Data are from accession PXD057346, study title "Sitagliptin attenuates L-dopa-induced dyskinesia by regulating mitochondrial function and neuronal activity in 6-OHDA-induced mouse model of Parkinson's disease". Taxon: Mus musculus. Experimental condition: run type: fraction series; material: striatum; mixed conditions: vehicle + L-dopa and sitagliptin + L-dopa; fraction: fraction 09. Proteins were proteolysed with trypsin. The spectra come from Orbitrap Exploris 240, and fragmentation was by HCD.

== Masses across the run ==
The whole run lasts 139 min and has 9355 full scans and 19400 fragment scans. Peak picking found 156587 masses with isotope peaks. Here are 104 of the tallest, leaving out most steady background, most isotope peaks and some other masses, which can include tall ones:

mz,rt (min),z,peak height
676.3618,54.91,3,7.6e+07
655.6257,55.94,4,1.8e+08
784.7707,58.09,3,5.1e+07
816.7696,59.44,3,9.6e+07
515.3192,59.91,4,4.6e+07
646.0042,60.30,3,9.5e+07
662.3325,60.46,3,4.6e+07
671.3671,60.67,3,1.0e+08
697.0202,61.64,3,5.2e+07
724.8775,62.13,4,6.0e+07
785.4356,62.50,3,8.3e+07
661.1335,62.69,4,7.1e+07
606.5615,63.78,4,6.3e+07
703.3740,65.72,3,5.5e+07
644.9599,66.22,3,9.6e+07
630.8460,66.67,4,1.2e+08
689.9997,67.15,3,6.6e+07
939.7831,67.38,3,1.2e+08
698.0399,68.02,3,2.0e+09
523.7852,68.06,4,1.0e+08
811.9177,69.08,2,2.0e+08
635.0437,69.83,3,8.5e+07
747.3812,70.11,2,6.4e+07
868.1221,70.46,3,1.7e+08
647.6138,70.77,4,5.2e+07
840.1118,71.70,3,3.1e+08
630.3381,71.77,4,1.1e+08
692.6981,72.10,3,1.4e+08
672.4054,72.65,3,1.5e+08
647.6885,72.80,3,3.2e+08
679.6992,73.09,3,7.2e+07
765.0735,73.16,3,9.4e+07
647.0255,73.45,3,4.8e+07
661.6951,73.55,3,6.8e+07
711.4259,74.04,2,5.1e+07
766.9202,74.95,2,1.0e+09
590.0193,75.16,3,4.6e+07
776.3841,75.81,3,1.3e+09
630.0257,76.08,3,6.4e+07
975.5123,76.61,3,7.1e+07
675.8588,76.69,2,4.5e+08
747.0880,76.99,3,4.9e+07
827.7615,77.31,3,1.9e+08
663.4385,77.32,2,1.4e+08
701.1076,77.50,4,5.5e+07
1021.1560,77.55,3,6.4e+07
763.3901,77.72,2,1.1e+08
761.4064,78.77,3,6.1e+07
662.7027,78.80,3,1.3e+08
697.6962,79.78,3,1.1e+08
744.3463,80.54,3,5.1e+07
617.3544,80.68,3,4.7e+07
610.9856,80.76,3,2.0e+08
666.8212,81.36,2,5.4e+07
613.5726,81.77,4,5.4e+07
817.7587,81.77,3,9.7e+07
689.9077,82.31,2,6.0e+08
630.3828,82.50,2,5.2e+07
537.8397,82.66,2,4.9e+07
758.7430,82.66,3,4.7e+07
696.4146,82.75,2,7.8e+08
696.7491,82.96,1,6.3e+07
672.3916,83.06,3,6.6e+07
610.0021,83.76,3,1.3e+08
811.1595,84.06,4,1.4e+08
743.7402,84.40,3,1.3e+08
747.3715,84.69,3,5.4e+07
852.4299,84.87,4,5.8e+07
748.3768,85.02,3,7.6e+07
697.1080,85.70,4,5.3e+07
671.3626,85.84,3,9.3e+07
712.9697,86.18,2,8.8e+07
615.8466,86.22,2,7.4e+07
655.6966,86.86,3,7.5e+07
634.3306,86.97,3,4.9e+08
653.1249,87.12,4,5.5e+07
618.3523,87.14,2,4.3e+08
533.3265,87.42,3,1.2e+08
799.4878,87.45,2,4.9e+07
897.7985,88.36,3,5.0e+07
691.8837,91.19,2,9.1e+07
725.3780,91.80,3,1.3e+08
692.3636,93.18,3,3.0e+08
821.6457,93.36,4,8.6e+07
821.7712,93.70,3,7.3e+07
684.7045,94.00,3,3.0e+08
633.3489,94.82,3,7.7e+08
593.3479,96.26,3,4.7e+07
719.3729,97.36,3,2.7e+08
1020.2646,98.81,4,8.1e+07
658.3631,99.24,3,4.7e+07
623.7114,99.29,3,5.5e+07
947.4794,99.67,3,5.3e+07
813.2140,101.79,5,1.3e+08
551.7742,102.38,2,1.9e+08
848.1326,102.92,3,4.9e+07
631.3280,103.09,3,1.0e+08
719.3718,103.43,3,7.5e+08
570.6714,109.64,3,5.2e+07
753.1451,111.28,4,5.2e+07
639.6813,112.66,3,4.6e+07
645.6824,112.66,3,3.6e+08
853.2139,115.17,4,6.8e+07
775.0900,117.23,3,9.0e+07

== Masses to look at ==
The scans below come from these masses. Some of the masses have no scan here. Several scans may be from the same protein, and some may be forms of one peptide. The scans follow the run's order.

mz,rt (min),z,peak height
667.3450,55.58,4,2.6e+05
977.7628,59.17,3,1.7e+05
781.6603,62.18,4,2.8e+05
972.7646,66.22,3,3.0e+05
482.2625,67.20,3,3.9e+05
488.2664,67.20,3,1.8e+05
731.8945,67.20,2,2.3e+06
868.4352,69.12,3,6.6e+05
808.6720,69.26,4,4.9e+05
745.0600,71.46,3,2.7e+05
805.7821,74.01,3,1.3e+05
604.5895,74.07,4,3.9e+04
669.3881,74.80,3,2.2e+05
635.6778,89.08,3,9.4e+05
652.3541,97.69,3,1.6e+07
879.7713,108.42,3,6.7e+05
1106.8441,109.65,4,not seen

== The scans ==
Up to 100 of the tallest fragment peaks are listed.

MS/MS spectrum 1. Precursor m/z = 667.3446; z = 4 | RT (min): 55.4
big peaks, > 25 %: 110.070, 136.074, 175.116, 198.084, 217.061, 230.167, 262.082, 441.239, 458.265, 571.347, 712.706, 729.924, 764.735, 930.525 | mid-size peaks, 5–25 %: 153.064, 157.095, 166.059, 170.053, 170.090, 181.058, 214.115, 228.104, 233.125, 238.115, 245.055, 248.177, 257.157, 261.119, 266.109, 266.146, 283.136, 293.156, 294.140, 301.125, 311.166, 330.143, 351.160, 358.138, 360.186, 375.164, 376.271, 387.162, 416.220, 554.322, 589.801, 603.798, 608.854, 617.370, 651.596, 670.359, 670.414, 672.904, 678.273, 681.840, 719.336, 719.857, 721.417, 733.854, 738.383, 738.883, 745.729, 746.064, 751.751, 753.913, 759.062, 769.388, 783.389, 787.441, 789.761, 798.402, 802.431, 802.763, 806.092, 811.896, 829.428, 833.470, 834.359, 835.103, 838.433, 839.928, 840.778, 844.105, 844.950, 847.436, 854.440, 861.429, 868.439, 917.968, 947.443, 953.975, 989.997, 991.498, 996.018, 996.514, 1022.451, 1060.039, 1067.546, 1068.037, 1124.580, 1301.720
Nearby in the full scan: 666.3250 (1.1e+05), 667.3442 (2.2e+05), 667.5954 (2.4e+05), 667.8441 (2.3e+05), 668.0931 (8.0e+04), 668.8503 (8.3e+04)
Marked peaks: 136.074 -> immonium Y, 157.095 -> int. GV, 175.116 -> y1, 198.084 -> b2-CH4SO, 214.115 -> int. GVG, 230.167 -> cleaved tag, 233.125 -> int. PY-CO, 245.055 -> b2-NH3, 257.157 -> y2-NH3, 261.119 -> int. PY, 262.082 -> b2, 311.166 -> b3-CH4SO, 358.138 -> b3-NH3, 360.186 -> int. PYV, 375.164 -> b3, 441.239 -> y4-NH3, 458.265 -> y4, 554.322 -> y5-NH3, 571.347 -> y5, 670.414 -> y6, 672.904 -> y10 2+, 712.706 -> y17 3+, 721.417 -> y11-NH3 2+, 729.924 -> y11 2+, 745.729 -> y18 3+, 746.064 -> y18 3+ isotope, 764.735 -> y19 3+, 769.388 -> b19 3+, 787.441 -> y12 2+, 798.402 -> b20 3+, 802.431 -> y20 3+, 802.763 -> y20 3+ isotope, 833.470 -> y7, 844.950 -> y13 2+, 930.525 -> y8, 996.018 -> y15-NH3 2+, 996.514 -> y15-NH3 2+ isotope, 1060.039 -> y17-NH3 2+
Call: M[Oxidation]NLGVGAYRDDNGK[TMT6plex]PYVLPSVR
Probability: 99%
Other candidates: none close
From: Aspartate aminotransferase, mitochondrial (Got2, P05202)

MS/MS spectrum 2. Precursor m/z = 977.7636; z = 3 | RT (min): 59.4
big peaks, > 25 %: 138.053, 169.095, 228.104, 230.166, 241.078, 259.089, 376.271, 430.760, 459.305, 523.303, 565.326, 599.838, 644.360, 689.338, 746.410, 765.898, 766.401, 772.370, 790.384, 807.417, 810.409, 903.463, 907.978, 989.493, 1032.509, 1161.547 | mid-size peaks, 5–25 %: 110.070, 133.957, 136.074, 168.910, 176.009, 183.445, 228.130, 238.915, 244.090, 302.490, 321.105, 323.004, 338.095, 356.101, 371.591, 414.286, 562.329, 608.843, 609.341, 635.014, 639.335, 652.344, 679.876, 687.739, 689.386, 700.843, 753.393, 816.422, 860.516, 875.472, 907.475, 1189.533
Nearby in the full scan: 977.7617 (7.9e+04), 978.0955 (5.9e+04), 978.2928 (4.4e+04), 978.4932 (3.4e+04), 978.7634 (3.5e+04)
Marked peaks: 230.166 -> cleaved tag, 376.271 -> y1, 414.286 -> b2, 459.305 -> y2-CH4SO, 523.303 -> y2, 652.344 -> y3, 689.338 -> b4, 746.410 -> y5-CH4SO, 753.393 -> y4, 772.370 -> b5-H2O, 790.384 -> b5, 810.409 -> y5, 875.472 -> a6, 903.463 -> b6, 1032.509 -> b7, 1161.547 -> b8
Call: [TMT6plex]-LAC[Carbamidomethyl]DTLEEEENEEDNTGTEM[Oxidation]K[TMT6plex]
Probability: 99%
Other candidates: none close
From: TAF5-like RNA polymerase II p300/CBP-associated factor-associated factor 65 kDa subunit 5L (Taf5l, Q91WQ5)

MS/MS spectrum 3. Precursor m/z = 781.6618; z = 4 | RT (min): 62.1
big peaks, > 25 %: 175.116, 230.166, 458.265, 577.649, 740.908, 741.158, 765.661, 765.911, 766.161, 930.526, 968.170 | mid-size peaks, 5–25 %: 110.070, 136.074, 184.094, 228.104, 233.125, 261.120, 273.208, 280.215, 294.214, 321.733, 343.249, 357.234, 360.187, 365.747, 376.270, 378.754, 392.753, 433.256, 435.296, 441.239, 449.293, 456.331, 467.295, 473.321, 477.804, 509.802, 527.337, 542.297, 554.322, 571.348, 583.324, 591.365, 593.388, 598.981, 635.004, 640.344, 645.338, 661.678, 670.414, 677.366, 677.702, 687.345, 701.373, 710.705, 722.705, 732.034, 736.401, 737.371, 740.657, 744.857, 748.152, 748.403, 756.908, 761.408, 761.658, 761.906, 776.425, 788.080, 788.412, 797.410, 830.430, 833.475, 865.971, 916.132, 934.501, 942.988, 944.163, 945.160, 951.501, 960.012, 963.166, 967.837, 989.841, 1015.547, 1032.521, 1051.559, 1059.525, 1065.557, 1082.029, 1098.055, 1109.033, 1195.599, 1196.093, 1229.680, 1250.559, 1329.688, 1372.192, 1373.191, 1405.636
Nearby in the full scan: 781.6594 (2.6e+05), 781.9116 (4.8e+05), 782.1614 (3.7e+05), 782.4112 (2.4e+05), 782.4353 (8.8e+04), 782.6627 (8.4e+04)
Relative to scan 1, the neutral mass is about 457.27 Da heavier. The peaks in common include that scan's y1, y4, y5, y6, y7 and y8.
Marked peaks: 136.074 -> immonium Y, 175.116 -> y1, 230.166 -> cleaved tag, 294.214 -> b1 2+, 360.187 -> int. PYV, 441.239 -> y4-NH3, 458.265 -> y4, 509.802 -> b5 2+, 554.322 -> y5-NH3, 571.348 -> y5, 598.981 -> b12 3+, 670.414 -> y6, 732.034 -> b15 3+, 765.661 -> parent-CH4SO 4+, 765.911 -> parent-CH4SO 4+ isotope, 766.161 -> parent-CH4SO 4+ 2nd isotope, 833.475 -> y7, 930.526 -> y8, 1082.029 -> y19 2+, 1195.599 -> y21 2+, 1196.093 -> y21 2+ isotope, 1329.688 -> y11
Call: [TMT6plex]-K[TMT6plex]M[Oxidation]NLGVGAYRDDNGK[Succinyl]PYVLPSVR
Probability: 75%
Other candidates: none close
From: Aspartate aminotransferase, mitochondrial (Got2, P05202), if the peptide is right

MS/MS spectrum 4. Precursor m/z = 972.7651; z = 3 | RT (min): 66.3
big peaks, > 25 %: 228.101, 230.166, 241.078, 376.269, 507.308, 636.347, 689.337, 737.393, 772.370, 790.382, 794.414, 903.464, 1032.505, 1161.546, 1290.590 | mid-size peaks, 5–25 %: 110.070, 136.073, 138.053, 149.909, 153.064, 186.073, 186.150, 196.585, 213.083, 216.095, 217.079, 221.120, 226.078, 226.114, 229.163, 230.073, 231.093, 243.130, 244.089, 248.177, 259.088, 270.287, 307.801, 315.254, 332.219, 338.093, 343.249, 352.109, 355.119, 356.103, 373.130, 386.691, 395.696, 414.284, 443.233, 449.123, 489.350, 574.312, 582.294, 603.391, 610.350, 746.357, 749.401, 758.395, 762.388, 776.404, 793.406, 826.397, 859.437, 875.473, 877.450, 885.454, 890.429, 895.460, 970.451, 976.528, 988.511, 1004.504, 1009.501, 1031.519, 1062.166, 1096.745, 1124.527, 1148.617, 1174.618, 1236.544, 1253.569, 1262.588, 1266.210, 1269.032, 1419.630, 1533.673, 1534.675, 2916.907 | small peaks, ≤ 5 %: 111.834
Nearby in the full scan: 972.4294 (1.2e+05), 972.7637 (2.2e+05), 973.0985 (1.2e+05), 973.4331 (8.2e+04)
Marked peaks: 213.083 -> int. TE-H2O, 216.095 -> int. NT, 217.079 -> int. DT, 226.078 -> int. EN-H2O, 230.073 -> int. DN, 230.166 -> cleaved tag, 231.093 -> int. TE, 241.078 -> int. EE-H2O, 243.130 -> int. LE, 244.089 -> int. EN, 259.088 -> int. EE, 315.254 -> a1, 343.249 -> b1, 355.119 -> int. EEN-H2O, 373.130 -> int. EEN, 376.269 -> y1, 414.284 -> b2, 507.308 -> y2, 574.312 -> b3, 636.347 -> y3, 689.337 -> b4, 737.393 -> y4, 762.388 -> a5, 772.370 -> b5-H2O, 776.404 -> y5-H2O, 790.382 -> b5, 794.414 -> y5, 875.473 -> a6, 877.450 -> y6-H2O, 885.454 -> b6-H2O, 895.460 -> y6, 903.464 -> b6, 1009.501 -> y7, 1032.505 -> b7, 1124.527 -> y8, 1161.546 -> b8, 1236.544 -> y9-NH3, 1253.569 -> y9, 1262.588 -> a9, 1290.590 -> b9, 1419.630 -> b10, 1533.673 -> b11, 1534.675 -> b11 isotope
Call: [TMT6plex]-LAC[Carbamidomethyl]DTLEEEENEEDNTGTEMK[TMT6plex] isolated at M+1
Probability: 99%
Other candidates: none close
From: TAF5-like RNA polymerase II p300/CBP-associated factor-associated factor 65 kDa subunit 5L (Taf5l, Q91WQ5)

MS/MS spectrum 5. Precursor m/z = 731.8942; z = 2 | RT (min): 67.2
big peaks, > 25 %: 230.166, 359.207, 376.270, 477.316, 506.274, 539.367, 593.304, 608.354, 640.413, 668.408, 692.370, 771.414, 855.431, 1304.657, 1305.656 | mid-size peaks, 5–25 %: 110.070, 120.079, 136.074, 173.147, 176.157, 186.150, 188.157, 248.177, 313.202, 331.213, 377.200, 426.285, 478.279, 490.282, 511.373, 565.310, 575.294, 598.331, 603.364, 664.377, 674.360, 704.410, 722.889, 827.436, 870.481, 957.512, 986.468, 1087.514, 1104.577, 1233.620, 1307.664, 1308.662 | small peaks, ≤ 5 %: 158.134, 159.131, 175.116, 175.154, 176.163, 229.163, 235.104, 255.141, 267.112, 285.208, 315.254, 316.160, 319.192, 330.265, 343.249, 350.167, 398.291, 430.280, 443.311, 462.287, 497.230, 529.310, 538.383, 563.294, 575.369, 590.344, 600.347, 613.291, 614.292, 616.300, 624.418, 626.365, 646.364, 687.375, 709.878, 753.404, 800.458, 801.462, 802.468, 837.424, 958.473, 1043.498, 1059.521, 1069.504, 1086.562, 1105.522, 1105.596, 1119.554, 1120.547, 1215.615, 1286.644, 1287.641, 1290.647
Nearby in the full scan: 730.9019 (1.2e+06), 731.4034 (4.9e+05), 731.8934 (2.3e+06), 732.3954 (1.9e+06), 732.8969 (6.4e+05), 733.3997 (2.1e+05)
Marked peaks: 120.079 -> immonium F, 136.074 -> immonium Y, 230.166 -> cleaved tag, 235.104 -> int. FS, 331.213 -> a1, 350.167 -> int. SVY, 359.207 -> b1, 376.270 -> y1, 477.316 -> y2, 478.279 -> a2, 497.230 -> int. FSVY, 506.274 -> b2, 565.310 -> a3, 575.294 -> b3-H2O, 590.344 -> y3-H2O, 593.304 -> b3, 608.354 -> y3, 664.377 -> a4, 674.360 -> b4-H2O, 692.370 -> b4, 722.889 -> parent-H2O 2+, 753.404 -> y4-H2O, 771.414 -> y4, 827.436 -> a5, 837.424 -> b5-H2O, 855.431 -> b5, 870.481 -> y5, 957.512 -> y6, 958.473 -> a6, 986.468 -> b6, 1059.521 -> a7, 1069.504 -> b7-H2O, 1086.562 -> y7-H2O, 1087.514 -> b7, 1104.577 -> y7
Call: [TMT6plex]-EFSVYMTK[TMT6plex]
Probability: 99%
Other candidates: none close
From: Aspartate aminotransferase, mitochondrial (Got2, P05202)

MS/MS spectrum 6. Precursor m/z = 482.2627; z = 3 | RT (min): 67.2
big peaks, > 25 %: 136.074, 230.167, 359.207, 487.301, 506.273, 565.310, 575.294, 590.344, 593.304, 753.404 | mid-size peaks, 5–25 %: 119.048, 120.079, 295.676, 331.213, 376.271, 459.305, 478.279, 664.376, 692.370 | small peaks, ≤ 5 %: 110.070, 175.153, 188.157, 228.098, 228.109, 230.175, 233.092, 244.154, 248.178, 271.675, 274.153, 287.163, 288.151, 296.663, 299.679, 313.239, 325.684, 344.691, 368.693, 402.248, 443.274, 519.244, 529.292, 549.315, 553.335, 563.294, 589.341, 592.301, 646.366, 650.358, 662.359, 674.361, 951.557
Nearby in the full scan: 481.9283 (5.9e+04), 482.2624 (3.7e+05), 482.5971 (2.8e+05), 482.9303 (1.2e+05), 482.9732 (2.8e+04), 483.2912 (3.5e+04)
Against scan 5, this peptide measures about 18.01 Da lighter. Shared peaks include scan 5's b1, b2, b3, b4 and y1. Shifted by that mass: scan 5's y2 to 459.305, y3 to 590.344, y4 to 753.404.
Marked peaks: 120.079 -> immonium F, 136.074 -> immonium Y, 230.167 -> cleaved tag, 287.163 -> y3-NH3 2+, 295.676 -> y3 2+, 331.213 -> a1, 359.207 -> b1, 368.693 -> y4-NH3 2+, 376.271 -> y1, 459.305 -> y2, 478.279 -> a2, 506.273 -> b2, 565.310 -> a3, 575.294 -> b3-H2O, 590.344 -> y3, 593.304 -> b3, 664.376 -> a4, 674.361 -> b4-H2O, 692.370 -> b4, 753.404 -> y4
Call: [TMT6plex]-EFSVYMT[Dehydrated]K[TMT6plex]
Probability: 90%
Other candidates: none close
From: Aspartate aminotransferase, mitochondrial (Got2, P05202)

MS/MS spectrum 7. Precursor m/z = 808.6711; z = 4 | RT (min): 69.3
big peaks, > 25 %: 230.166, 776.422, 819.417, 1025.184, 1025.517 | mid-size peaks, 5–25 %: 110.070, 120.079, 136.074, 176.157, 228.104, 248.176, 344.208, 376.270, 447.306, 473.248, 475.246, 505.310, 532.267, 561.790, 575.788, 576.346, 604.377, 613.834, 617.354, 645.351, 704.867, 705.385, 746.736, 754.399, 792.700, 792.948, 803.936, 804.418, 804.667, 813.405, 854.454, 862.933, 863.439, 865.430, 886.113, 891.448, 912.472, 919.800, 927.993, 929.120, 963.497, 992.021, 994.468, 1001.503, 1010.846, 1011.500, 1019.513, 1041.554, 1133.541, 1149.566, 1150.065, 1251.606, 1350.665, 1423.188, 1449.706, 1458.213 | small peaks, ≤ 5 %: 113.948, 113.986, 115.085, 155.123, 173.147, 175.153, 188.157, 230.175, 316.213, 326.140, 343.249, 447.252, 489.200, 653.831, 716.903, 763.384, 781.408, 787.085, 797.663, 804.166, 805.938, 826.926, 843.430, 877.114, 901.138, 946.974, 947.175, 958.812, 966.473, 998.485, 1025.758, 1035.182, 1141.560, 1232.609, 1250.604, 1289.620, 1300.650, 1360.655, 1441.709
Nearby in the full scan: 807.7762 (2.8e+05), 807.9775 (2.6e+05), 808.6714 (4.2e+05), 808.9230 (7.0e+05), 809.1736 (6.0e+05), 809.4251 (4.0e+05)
Marked peaks: 120.079 -> immonium F, 136.074 -> immonium Y, 230.166 -> cleaved tag, 316.213 -> a1, 344.208 -> b1, 376.270 -> y1, 447.252 -> a2, 447.306 -> y2, 475.246 -> b2, 532.267 -> b3, 575.788 -> b8 2+, 576.346 -> y3, 617.354 -> a4, 645.351 -> b4, 653.831 -> b10 2+, 704.867 -> y8 2+, 705.385 -> y4, 746.736 -> y16 3+, 754.399 -> y9 2+, 776.422 -> y5, 803.936 -> y10 2+, 804.166 -> parent-H2O 4+, 804.418 -> parent-NH3 4+, 804.667 -> parent-NH3 4+ isotope, 813.405 -> b13 2+, 819.417 -> b18 3+, 854.454 -> y11 2+, 862.933 -> b14 2+, 863.439 -> b14 2+ isotope, 865.430 -> b6, 886.113 -> b20 3+, 891.448 -> y6, 912.472 -> b15 2+, 927.993 -> y12 2+, 929.120 -> b21 3+, 963.497 -> y22 3+, 966.473 -> a7, 992.021 -> y14 2+, 994.468 -> b7, 1041.554 -> y15 2+, 1133.541 -> b8-NH3, 1232.609 -> b9-NH3, 1289.620 -> b10-NH3, 1360.655 -> b11-NH3
Call: [TMT6plex]-NMGLYGERVGAFTVVC[Carbamidomethyl]K[TMT6plex]DAEEAK[TMT6plex]
Probability: 99%
Other candidates: none close
From: Aspartate aminotransferase, mitochondrial (Got2, P05202)

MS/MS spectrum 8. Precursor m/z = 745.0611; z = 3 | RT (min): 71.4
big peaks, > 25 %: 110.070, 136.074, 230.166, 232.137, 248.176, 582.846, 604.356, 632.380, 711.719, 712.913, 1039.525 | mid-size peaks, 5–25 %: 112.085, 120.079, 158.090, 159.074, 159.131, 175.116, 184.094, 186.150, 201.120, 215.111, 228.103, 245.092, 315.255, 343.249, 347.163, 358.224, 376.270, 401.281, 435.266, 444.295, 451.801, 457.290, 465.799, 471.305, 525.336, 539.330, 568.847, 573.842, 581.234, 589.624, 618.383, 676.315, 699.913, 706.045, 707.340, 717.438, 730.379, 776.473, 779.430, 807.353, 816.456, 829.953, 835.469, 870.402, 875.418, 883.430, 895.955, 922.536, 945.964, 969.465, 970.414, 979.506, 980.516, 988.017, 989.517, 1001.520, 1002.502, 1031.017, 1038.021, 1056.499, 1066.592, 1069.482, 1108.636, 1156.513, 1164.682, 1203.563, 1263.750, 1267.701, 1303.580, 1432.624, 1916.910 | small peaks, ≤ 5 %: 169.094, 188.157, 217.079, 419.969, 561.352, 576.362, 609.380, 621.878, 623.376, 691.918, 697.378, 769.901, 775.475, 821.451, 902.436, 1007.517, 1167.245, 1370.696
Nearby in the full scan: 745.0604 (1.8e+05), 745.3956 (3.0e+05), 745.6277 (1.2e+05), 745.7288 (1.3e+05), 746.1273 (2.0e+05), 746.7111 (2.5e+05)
Marked peaks: 112.085 -> immonium R-NH3, 120.079 -> immonium F, 136.074 -> immonium Y, 158.090 -> y1-NH3, 175.116 -> y1, 215.111 -> y2-NH3, 230.166 -> cleaved tag, 232.137 -> y2, 315.255 -> a1, 343.249 -> b1, 347.163 -> y3, 401.281 -> b3 2+, 444.295 -> b2, 457.290 -> b4-NH3 2+, 465.799 -> b4 2+, 539.330 -> b5 2+, 573.842 -> b6-H2O 2+, 582.846 -> b6 2+, 623.376 -> b7-H2O 2+, 632.380 -> b7 2+, 676.315 -> y5, 779.430 -> b9 2+, 807.353 -> y6, 829.953 -> b10 2+, 945.964 -> y13 2+, 970.414 -> y7, 1001.520 -> b12 2+, 1069.482 -> y8, 1156.513 -> y9, 1164.682 -> b6, 1263.750 -> b7, 1303.580 -> y10, 1432.624 -> y11
Call: [TMT6plex]-LTK[TMT6plex]EFSVYMTK[Succinyl]DGR
Probability: 90%
Other candidates: none close
From: Aspartate aminotransferase, mitochondrial (Got2, P05202)

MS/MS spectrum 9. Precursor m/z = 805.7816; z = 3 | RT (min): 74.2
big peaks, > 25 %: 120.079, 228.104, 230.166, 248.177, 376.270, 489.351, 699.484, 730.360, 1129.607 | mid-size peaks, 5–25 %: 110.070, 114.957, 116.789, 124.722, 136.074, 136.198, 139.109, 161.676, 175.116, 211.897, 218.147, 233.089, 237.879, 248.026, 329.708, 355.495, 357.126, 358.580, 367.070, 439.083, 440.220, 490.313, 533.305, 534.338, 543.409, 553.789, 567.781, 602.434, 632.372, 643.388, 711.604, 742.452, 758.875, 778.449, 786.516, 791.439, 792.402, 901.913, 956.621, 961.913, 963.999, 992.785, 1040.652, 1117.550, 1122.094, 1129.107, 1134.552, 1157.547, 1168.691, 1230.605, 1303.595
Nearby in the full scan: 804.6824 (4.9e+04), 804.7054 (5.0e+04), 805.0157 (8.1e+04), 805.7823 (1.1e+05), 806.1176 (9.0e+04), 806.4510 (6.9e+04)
Marked peaks: 230.166 -> cleaved tag, 376.270 -> y1, 489.351 -> y2, 533.305 -> b3, 567.781 -> b8 2+, 602.434 -> y3, 632.372 -> b4, 699.484 -> y4, 730.360 -> b11 2+, 758.875 -> b12 2+, 786.516 -> y5, 792.402 -> b5, 956.621 -> y7, 963.999 -> b16 2+, 1134.552 -> b8, 1168.691 -> y9, 1230.605 -> b9-NH3
Call: [TMT6plex]-TTTVC[Carbamidomethyl]GRELPDGLSPLLK[TMT6plex]
Probability: 99%
Other candidates: none close
From: Cdc42 effector protein 2 (Cdc42ep2, Q8JZX9)

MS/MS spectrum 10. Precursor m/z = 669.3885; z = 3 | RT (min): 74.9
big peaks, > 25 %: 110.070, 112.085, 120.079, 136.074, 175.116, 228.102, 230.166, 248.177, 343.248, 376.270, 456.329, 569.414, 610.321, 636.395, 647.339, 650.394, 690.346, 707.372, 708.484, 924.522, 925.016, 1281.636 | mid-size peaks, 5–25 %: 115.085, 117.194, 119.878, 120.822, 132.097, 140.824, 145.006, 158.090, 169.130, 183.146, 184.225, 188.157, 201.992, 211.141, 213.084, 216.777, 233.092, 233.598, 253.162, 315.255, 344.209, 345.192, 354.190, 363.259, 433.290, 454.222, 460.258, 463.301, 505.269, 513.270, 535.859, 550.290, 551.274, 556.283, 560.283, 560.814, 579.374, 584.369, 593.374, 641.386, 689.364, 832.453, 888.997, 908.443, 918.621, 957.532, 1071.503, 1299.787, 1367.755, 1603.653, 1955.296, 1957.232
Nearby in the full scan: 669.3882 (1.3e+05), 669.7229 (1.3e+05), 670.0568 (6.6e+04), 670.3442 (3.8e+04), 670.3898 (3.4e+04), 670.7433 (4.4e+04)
Marked peaks: 112.085 -> immonium R-NH3, 136.074 -> immonium Y, 158.090 -> y1-NH3, 175.116 -> y1, 183.146 -> int. PL-CO, 211.141 -> int. PL, 230.166 -> cleaved tag, 315.255 -> a1, 343.248 -> b1, 354.190 -> y7 2+, 363.259 -> b4 2+, 456.329 -> b2, 513.270 -> y5, 569.414 -> b3, 584.369 -> b8-H2O 2+, 593.374 -> b8 2+, 610.321 -> y6, 641.386 -> b9-H2O 2+, 650.394 -> b9 2+, 690.346 -> y7-NH3, 707.372 -> y7, 708.484 -> b4-NH3, 832.453 -> y15 2+, 908.443 -> y9, 918.621 -> b6-NH3, 1071.503 -> y10, 1281.636 -> y12, 1299.787 -> b9
Call: [TMT6plex]-ILIRPLYSNPPLN[Ammonia-loss]GAR
Probability: 70%
Other candidates: none close
From: Aspartate aminotransferase, mitochondrial (Got2, P05202), if the peptide is right

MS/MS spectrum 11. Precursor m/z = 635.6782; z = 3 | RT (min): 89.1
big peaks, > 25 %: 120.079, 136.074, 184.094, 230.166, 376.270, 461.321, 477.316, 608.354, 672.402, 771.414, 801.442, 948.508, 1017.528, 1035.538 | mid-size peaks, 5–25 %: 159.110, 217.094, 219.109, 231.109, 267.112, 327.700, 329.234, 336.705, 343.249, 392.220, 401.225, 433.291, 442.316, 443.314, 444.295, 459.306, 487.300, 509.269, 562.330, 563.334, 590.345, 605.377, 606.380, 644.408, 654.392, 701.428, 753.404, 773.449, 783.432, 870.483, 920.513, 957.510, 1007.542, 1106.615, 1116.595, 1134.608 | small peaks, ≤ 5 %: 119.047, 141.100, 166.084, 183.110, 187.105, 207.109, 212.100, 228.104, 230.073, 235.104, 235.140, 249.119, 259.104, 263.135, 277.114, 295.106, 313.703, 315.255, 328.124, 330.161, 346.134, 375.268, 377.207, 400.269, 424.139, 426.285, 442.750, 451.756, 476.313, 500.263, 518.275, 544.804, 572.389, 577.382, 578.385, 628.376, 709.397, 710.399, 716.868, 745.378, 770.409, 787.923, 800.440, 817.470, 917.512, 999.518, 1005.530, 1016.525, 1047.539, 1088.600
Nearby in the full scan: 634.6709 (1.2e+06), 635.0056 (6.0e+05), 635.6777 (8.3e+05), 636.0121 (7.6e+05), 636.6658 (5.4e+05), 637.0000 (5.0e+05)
Against scan 5, this peptide measures about 442.24 Da heavier. The peaks in common include that scan's y1, y2, y3, y4, y5 and y6. Moved by the same mass: that scan's b1 to 801.442 (b4 here), b2 to 948.508 (b5 here), b3 to 1035.538 (b6 here), b4 to 1134.608 (b7 here).
Marked peaks: 120.079 -> immonium F, 136.074 -> immonium Y, 159.110 -> int. SV-CO, 187.105 -> int. SV, 207.109 -> int. FS-CO, 217.094 -> int. FS-H2O, 230.166 -> cleaved tag, 235.104 -> int. FS, 235.140 -> int. VY-CO, 249.119 -> int. EF-CO, 259.104 -> int. EF-H2O, 263.135 -> int. VY, 267.112 -> int. YM-CO, 277.114 -> int. EF, 295.106 -> int. YM, 315.255 -> a1, 327.700 -> b3-H2O 2+, 330.161 -> int. TK[Succinyl], 336.705 -> b3 2+, 343.249 -> b1, 376.270 -> y1, 377.207 -> y4-H2O 2+, 392.220 -> b4-H2O 2+, 401.225 -> b4 2+, 426.285 -> b2-H2O, 444.295 -> b2, 459.306 -> y2-H2O, 477.316 -> y2, 509.269 -> b6-H2O 2+, 518.275 -> b6 2+, 590.345 -> y3-H2O, 608.354 -> y3, 644.408 -> a3, 654.392 -> b3-H2O, 672.402 -> b3, 753.404 -> y4-H2O, 771.414 -> y4, 773.449 -> a4, 783.432 -> b4-H2O, 801.442 -> b4, 870.483 -> y5, 920.513 -> a5, 948.508 -> b5, 957.510 -> y6, 1007.542 -> a6, 1017.528 -> b6-H2O, 1035.538 -> b6, 1106.615 -> a7, 1116.595 -> b7-H2O, 1134.608 -> b7
Call: [TMT6plex]-LTK[Succinyl]EFSVYMTK[TMT6plex]
Probability: 90%
Other candidates: none close
From: Aspartate aminotransferase, mitochondrial (Got2, P05202)

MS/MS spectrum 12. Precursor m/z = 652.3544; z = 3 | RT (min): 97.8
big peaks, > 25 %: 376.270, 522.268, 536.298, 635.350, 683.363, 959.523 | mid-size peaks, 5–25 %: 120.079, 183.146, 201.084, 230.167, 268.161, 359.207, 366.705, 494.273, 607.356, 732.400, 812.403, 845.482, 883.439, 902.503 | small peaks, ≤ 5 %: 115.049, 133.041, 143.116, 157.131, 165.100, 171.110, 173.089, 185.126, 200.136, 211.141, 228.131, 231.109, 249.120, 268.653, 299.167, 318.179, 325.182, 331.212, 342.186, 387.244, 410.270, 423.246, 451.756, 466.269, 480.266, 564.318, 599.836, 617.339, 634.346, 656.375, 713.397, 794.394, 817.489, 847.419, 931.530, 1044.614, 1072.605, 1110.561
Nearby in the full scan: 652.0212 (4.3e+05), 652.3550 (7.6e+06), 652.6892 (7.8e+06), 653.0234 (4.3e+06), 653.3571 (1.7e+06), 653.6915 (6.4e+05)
Marked peaks: 115.049 -> int. GG, 120.079 -> immonium F, 133.041 -> immonium C(cam), 143.116 -> int. IG-CO, 157.131 -> int. LA-CO, 171.110 -> int. IG, 173.089 -> int. AE-CO, 183.146 -> int. LP-CO, 185.126 -> int. LA, 201.084 -> int. AE, 211.141 -> int. LP, 228.131 -> int. IGG, 230.167 -> cleaved tag, 268.161 -> int. PIG, 268.653 -> y2 2+, 299.167 -> int. GGLA, 325.182 -> int. PIGG, 331.212 -> a1, 342.186 -> y3 2+, 359.207 -> b1, 376.270 -> y1, 494.273 -> a2, 522.268 -> b2, 536.298 -> y2, 607.356 -> a3, 617.339 -> b3-H2O, 635.350 -> b3, 683.363 -> y3, 732.400 -> b4, 794.394 -> y4-H2O, 812.403 -> y4, 817.489 -> a5, 845.482 -> b5, 883.439 -> y5, 902.503 -> b6, 931.530 -> a7, 959.523 -> b7, 1044.614 -> a8, 1072.605 -> b8, 1110.561 -> y8
Call: [TMT6plex]-EYLPIGGLAEFC[Carbamidomethyl]K[TMT6plex]
Probability: 99%
Other candidates: none close
From: Aspartate aminotransferase, mitochondrial (Got2, P05202)

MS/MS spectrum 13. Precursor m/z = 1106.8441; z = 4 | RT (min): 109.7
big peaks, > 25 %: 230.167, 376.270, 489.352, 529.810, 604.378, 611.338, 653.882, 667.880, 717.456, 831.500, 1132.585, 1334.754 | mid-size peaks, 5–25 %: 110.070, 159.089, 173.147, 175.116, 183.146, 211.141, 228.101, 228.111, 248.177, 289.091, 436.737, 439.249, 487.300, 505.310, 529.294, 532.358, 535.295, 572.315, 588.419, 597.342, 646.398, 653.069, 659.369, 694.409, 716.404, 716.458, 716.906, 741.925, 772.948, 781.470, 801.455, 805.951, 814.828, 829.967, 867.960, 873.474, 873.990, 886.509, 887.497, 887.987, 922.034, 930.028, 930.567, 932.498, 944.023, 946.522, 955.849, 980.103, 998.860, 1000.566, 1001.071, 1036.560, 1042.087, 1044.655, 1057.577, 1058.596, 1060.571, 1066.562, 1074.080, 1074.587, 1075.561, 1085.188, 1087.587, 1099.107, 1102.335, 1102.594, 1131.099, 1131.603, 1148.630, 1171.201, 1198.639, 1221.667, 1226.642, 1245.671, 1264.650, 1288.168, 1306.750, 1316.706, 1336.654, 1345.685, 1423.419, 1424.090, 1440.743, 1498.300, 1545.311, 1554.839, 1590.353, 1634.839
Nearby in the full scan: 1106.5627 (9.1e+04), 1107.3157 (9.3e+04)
Marked peaks: 183.146 -> int. LP-CO, 211.141 -> int. LP, 230.167 -> cleaved tag, 376.270 -> y1, 487.300 -> int. K[TMT6plex]E, 489.352 -> y2, 529.810 -> b5 2+, 572.315 -> b3, 588.419 -> y3, 611.338 -> b6 2+, 659.369 -> b7-NH3 2+, 667.880 -> b7 2+, 716.404 -> b8 2+, 716.906 -> b8 2+ isotope, 717.456 -> y4, 772.948 -> b9 2+, 801.455 -> b10 2+, 829.967 -> b11 2+, 831.500 -> y5, 886.509 -> b12 2+, 922.034 -> b13 2+, 946.522 -> y6, 955.849 -> b20 3+, 998.860 -> b21 3+, 1036.560 -> b22 3+, 1075.561 -> y7, 1102.335 -> parent-NH3 4+, 1102.594 -> parent-NH3 4+ isotope, 1132.585 -> y8, 1221.667 -> b6, 1226.642 -> y18 2+, 1245.671 -> y9, 1306.750 -> a7, 1316.706 -> y10, 1334.754 -> b7, 1545.311 -> y25 2+
Call: [TMT6plex]-NLDK[TMT6plex]EYLPIGGLAEFC[Carbamidomethyl]K[TMT6plex]ASAELALGEN[Deamidated]NEVLK[TMT6plex] isolated at M+1
Probability: 65%
Other candidates: [TMT6plex]-NLDK[TMT6plex]EYLPIGGLAEFC[Carbamidomethyl]K[TMT6plex]ASAELALGENN[Deamidated]EVLK[TMT6plex] isolated at M+1 - 5%
From: Aspartate aminotransferase, mitochondrial (Got2, P05202), if the peptide is right

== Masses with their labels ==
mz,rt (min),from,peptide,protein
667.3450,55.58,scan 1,M[Oxidation]NLGVGAYRDDNGK[TMT6plex]PYVLPSVR,Got2
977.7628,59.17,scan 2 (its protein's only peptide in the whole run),[TMT6plex]-LAC[Carbamidomethyl]DTLEEEENEEDNTGTEM[Oxidation]K[TMT6plex],Taf5l (rests on one peptide)
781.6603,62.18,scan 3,[TMT6plex]-K[TMT6plex]M[Oxidation]NLGVGAYRDDNGK[Succinyl]PYVLPSVR (uncertain),"Got2, if the peptide is right"
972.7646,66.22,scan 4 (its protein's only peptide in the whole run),[TMT6plex]-LAC[Carbamidomethyl]DTLEEEENEEDNTGTEMK[TMT6plex] isolated at M+1,Taf5l (rests on one peptide)
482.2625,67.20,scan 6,[TMT6plex]-EFSVYMT[Dehydrated]K[TMT6plex],Got2
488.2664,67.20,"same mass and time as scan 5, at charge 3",[TMT6plex]-EFSVYMTK[TMT6plex],Got2
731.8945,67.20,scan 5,[TMT6plex]-EFSVYMTK[TMT6plex],Got2
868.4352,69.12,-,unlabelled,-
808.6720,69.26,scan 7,[TMT6plex]-NMGLYGERVGAFTVVC[Carbamidomethyl]K[TMT6plex]DAEEAK[TMT6plex],Got2
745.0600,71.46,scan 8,[TMT6plex]-LTK[TMT6plex]EFSVYMTK[Succinyl]DGR,Got2
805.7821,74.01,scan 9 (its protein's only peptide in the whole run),[TMT6plex]-TTTVC[Carbamidomethyl]GRELPDGLSPLLK[TMT6plex],Cdc42ep2 (rests on one peptide)
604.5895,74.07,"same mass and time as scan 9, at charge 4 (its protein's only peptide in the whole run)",[TMT6plex]-TTTVC[Carbamidomethyl]GRELPDGLSPLLK[TMT6plex],Cdc42ep2 (rests on one peptide)
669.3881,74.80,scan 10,[TMT6plex]-ILIRPLYSNPPLN[Ammonia-loss]GAR (uncertain),"Got2, if the peptide is right"
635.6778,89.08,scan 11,[TMT6plex]-LTK[Succinyl]EFSVYMTK[TMT6plex],Got2
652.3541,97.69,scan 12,[TMT6plex]-EYLPIGGLAEFC[Carbamidomethyl]K[TMT6plex],Got2
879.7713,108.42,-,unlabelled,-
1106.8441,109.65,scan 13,[TMT6plex]-NLDK[TMT6plex]EYLPIGGLAEFC[Carbamidomethyl]K[TMT6plex]ASAELALGEN[Deamidated]NEVLK[TMT6plex] isolated at M+1 (uncertain),"Got2, if the peptide is right"

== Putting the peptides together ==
- Scans 1, 5, 6, 7, 8, 11 and 12: 6 peptides of Aspartate aminotransferase, mitochondrial (Got2, P05202). These scans cover residues 60-81, 95-107, 280-302 and 394-407 of its 430 residues. Scans 3, 10 and 13 may belong here too.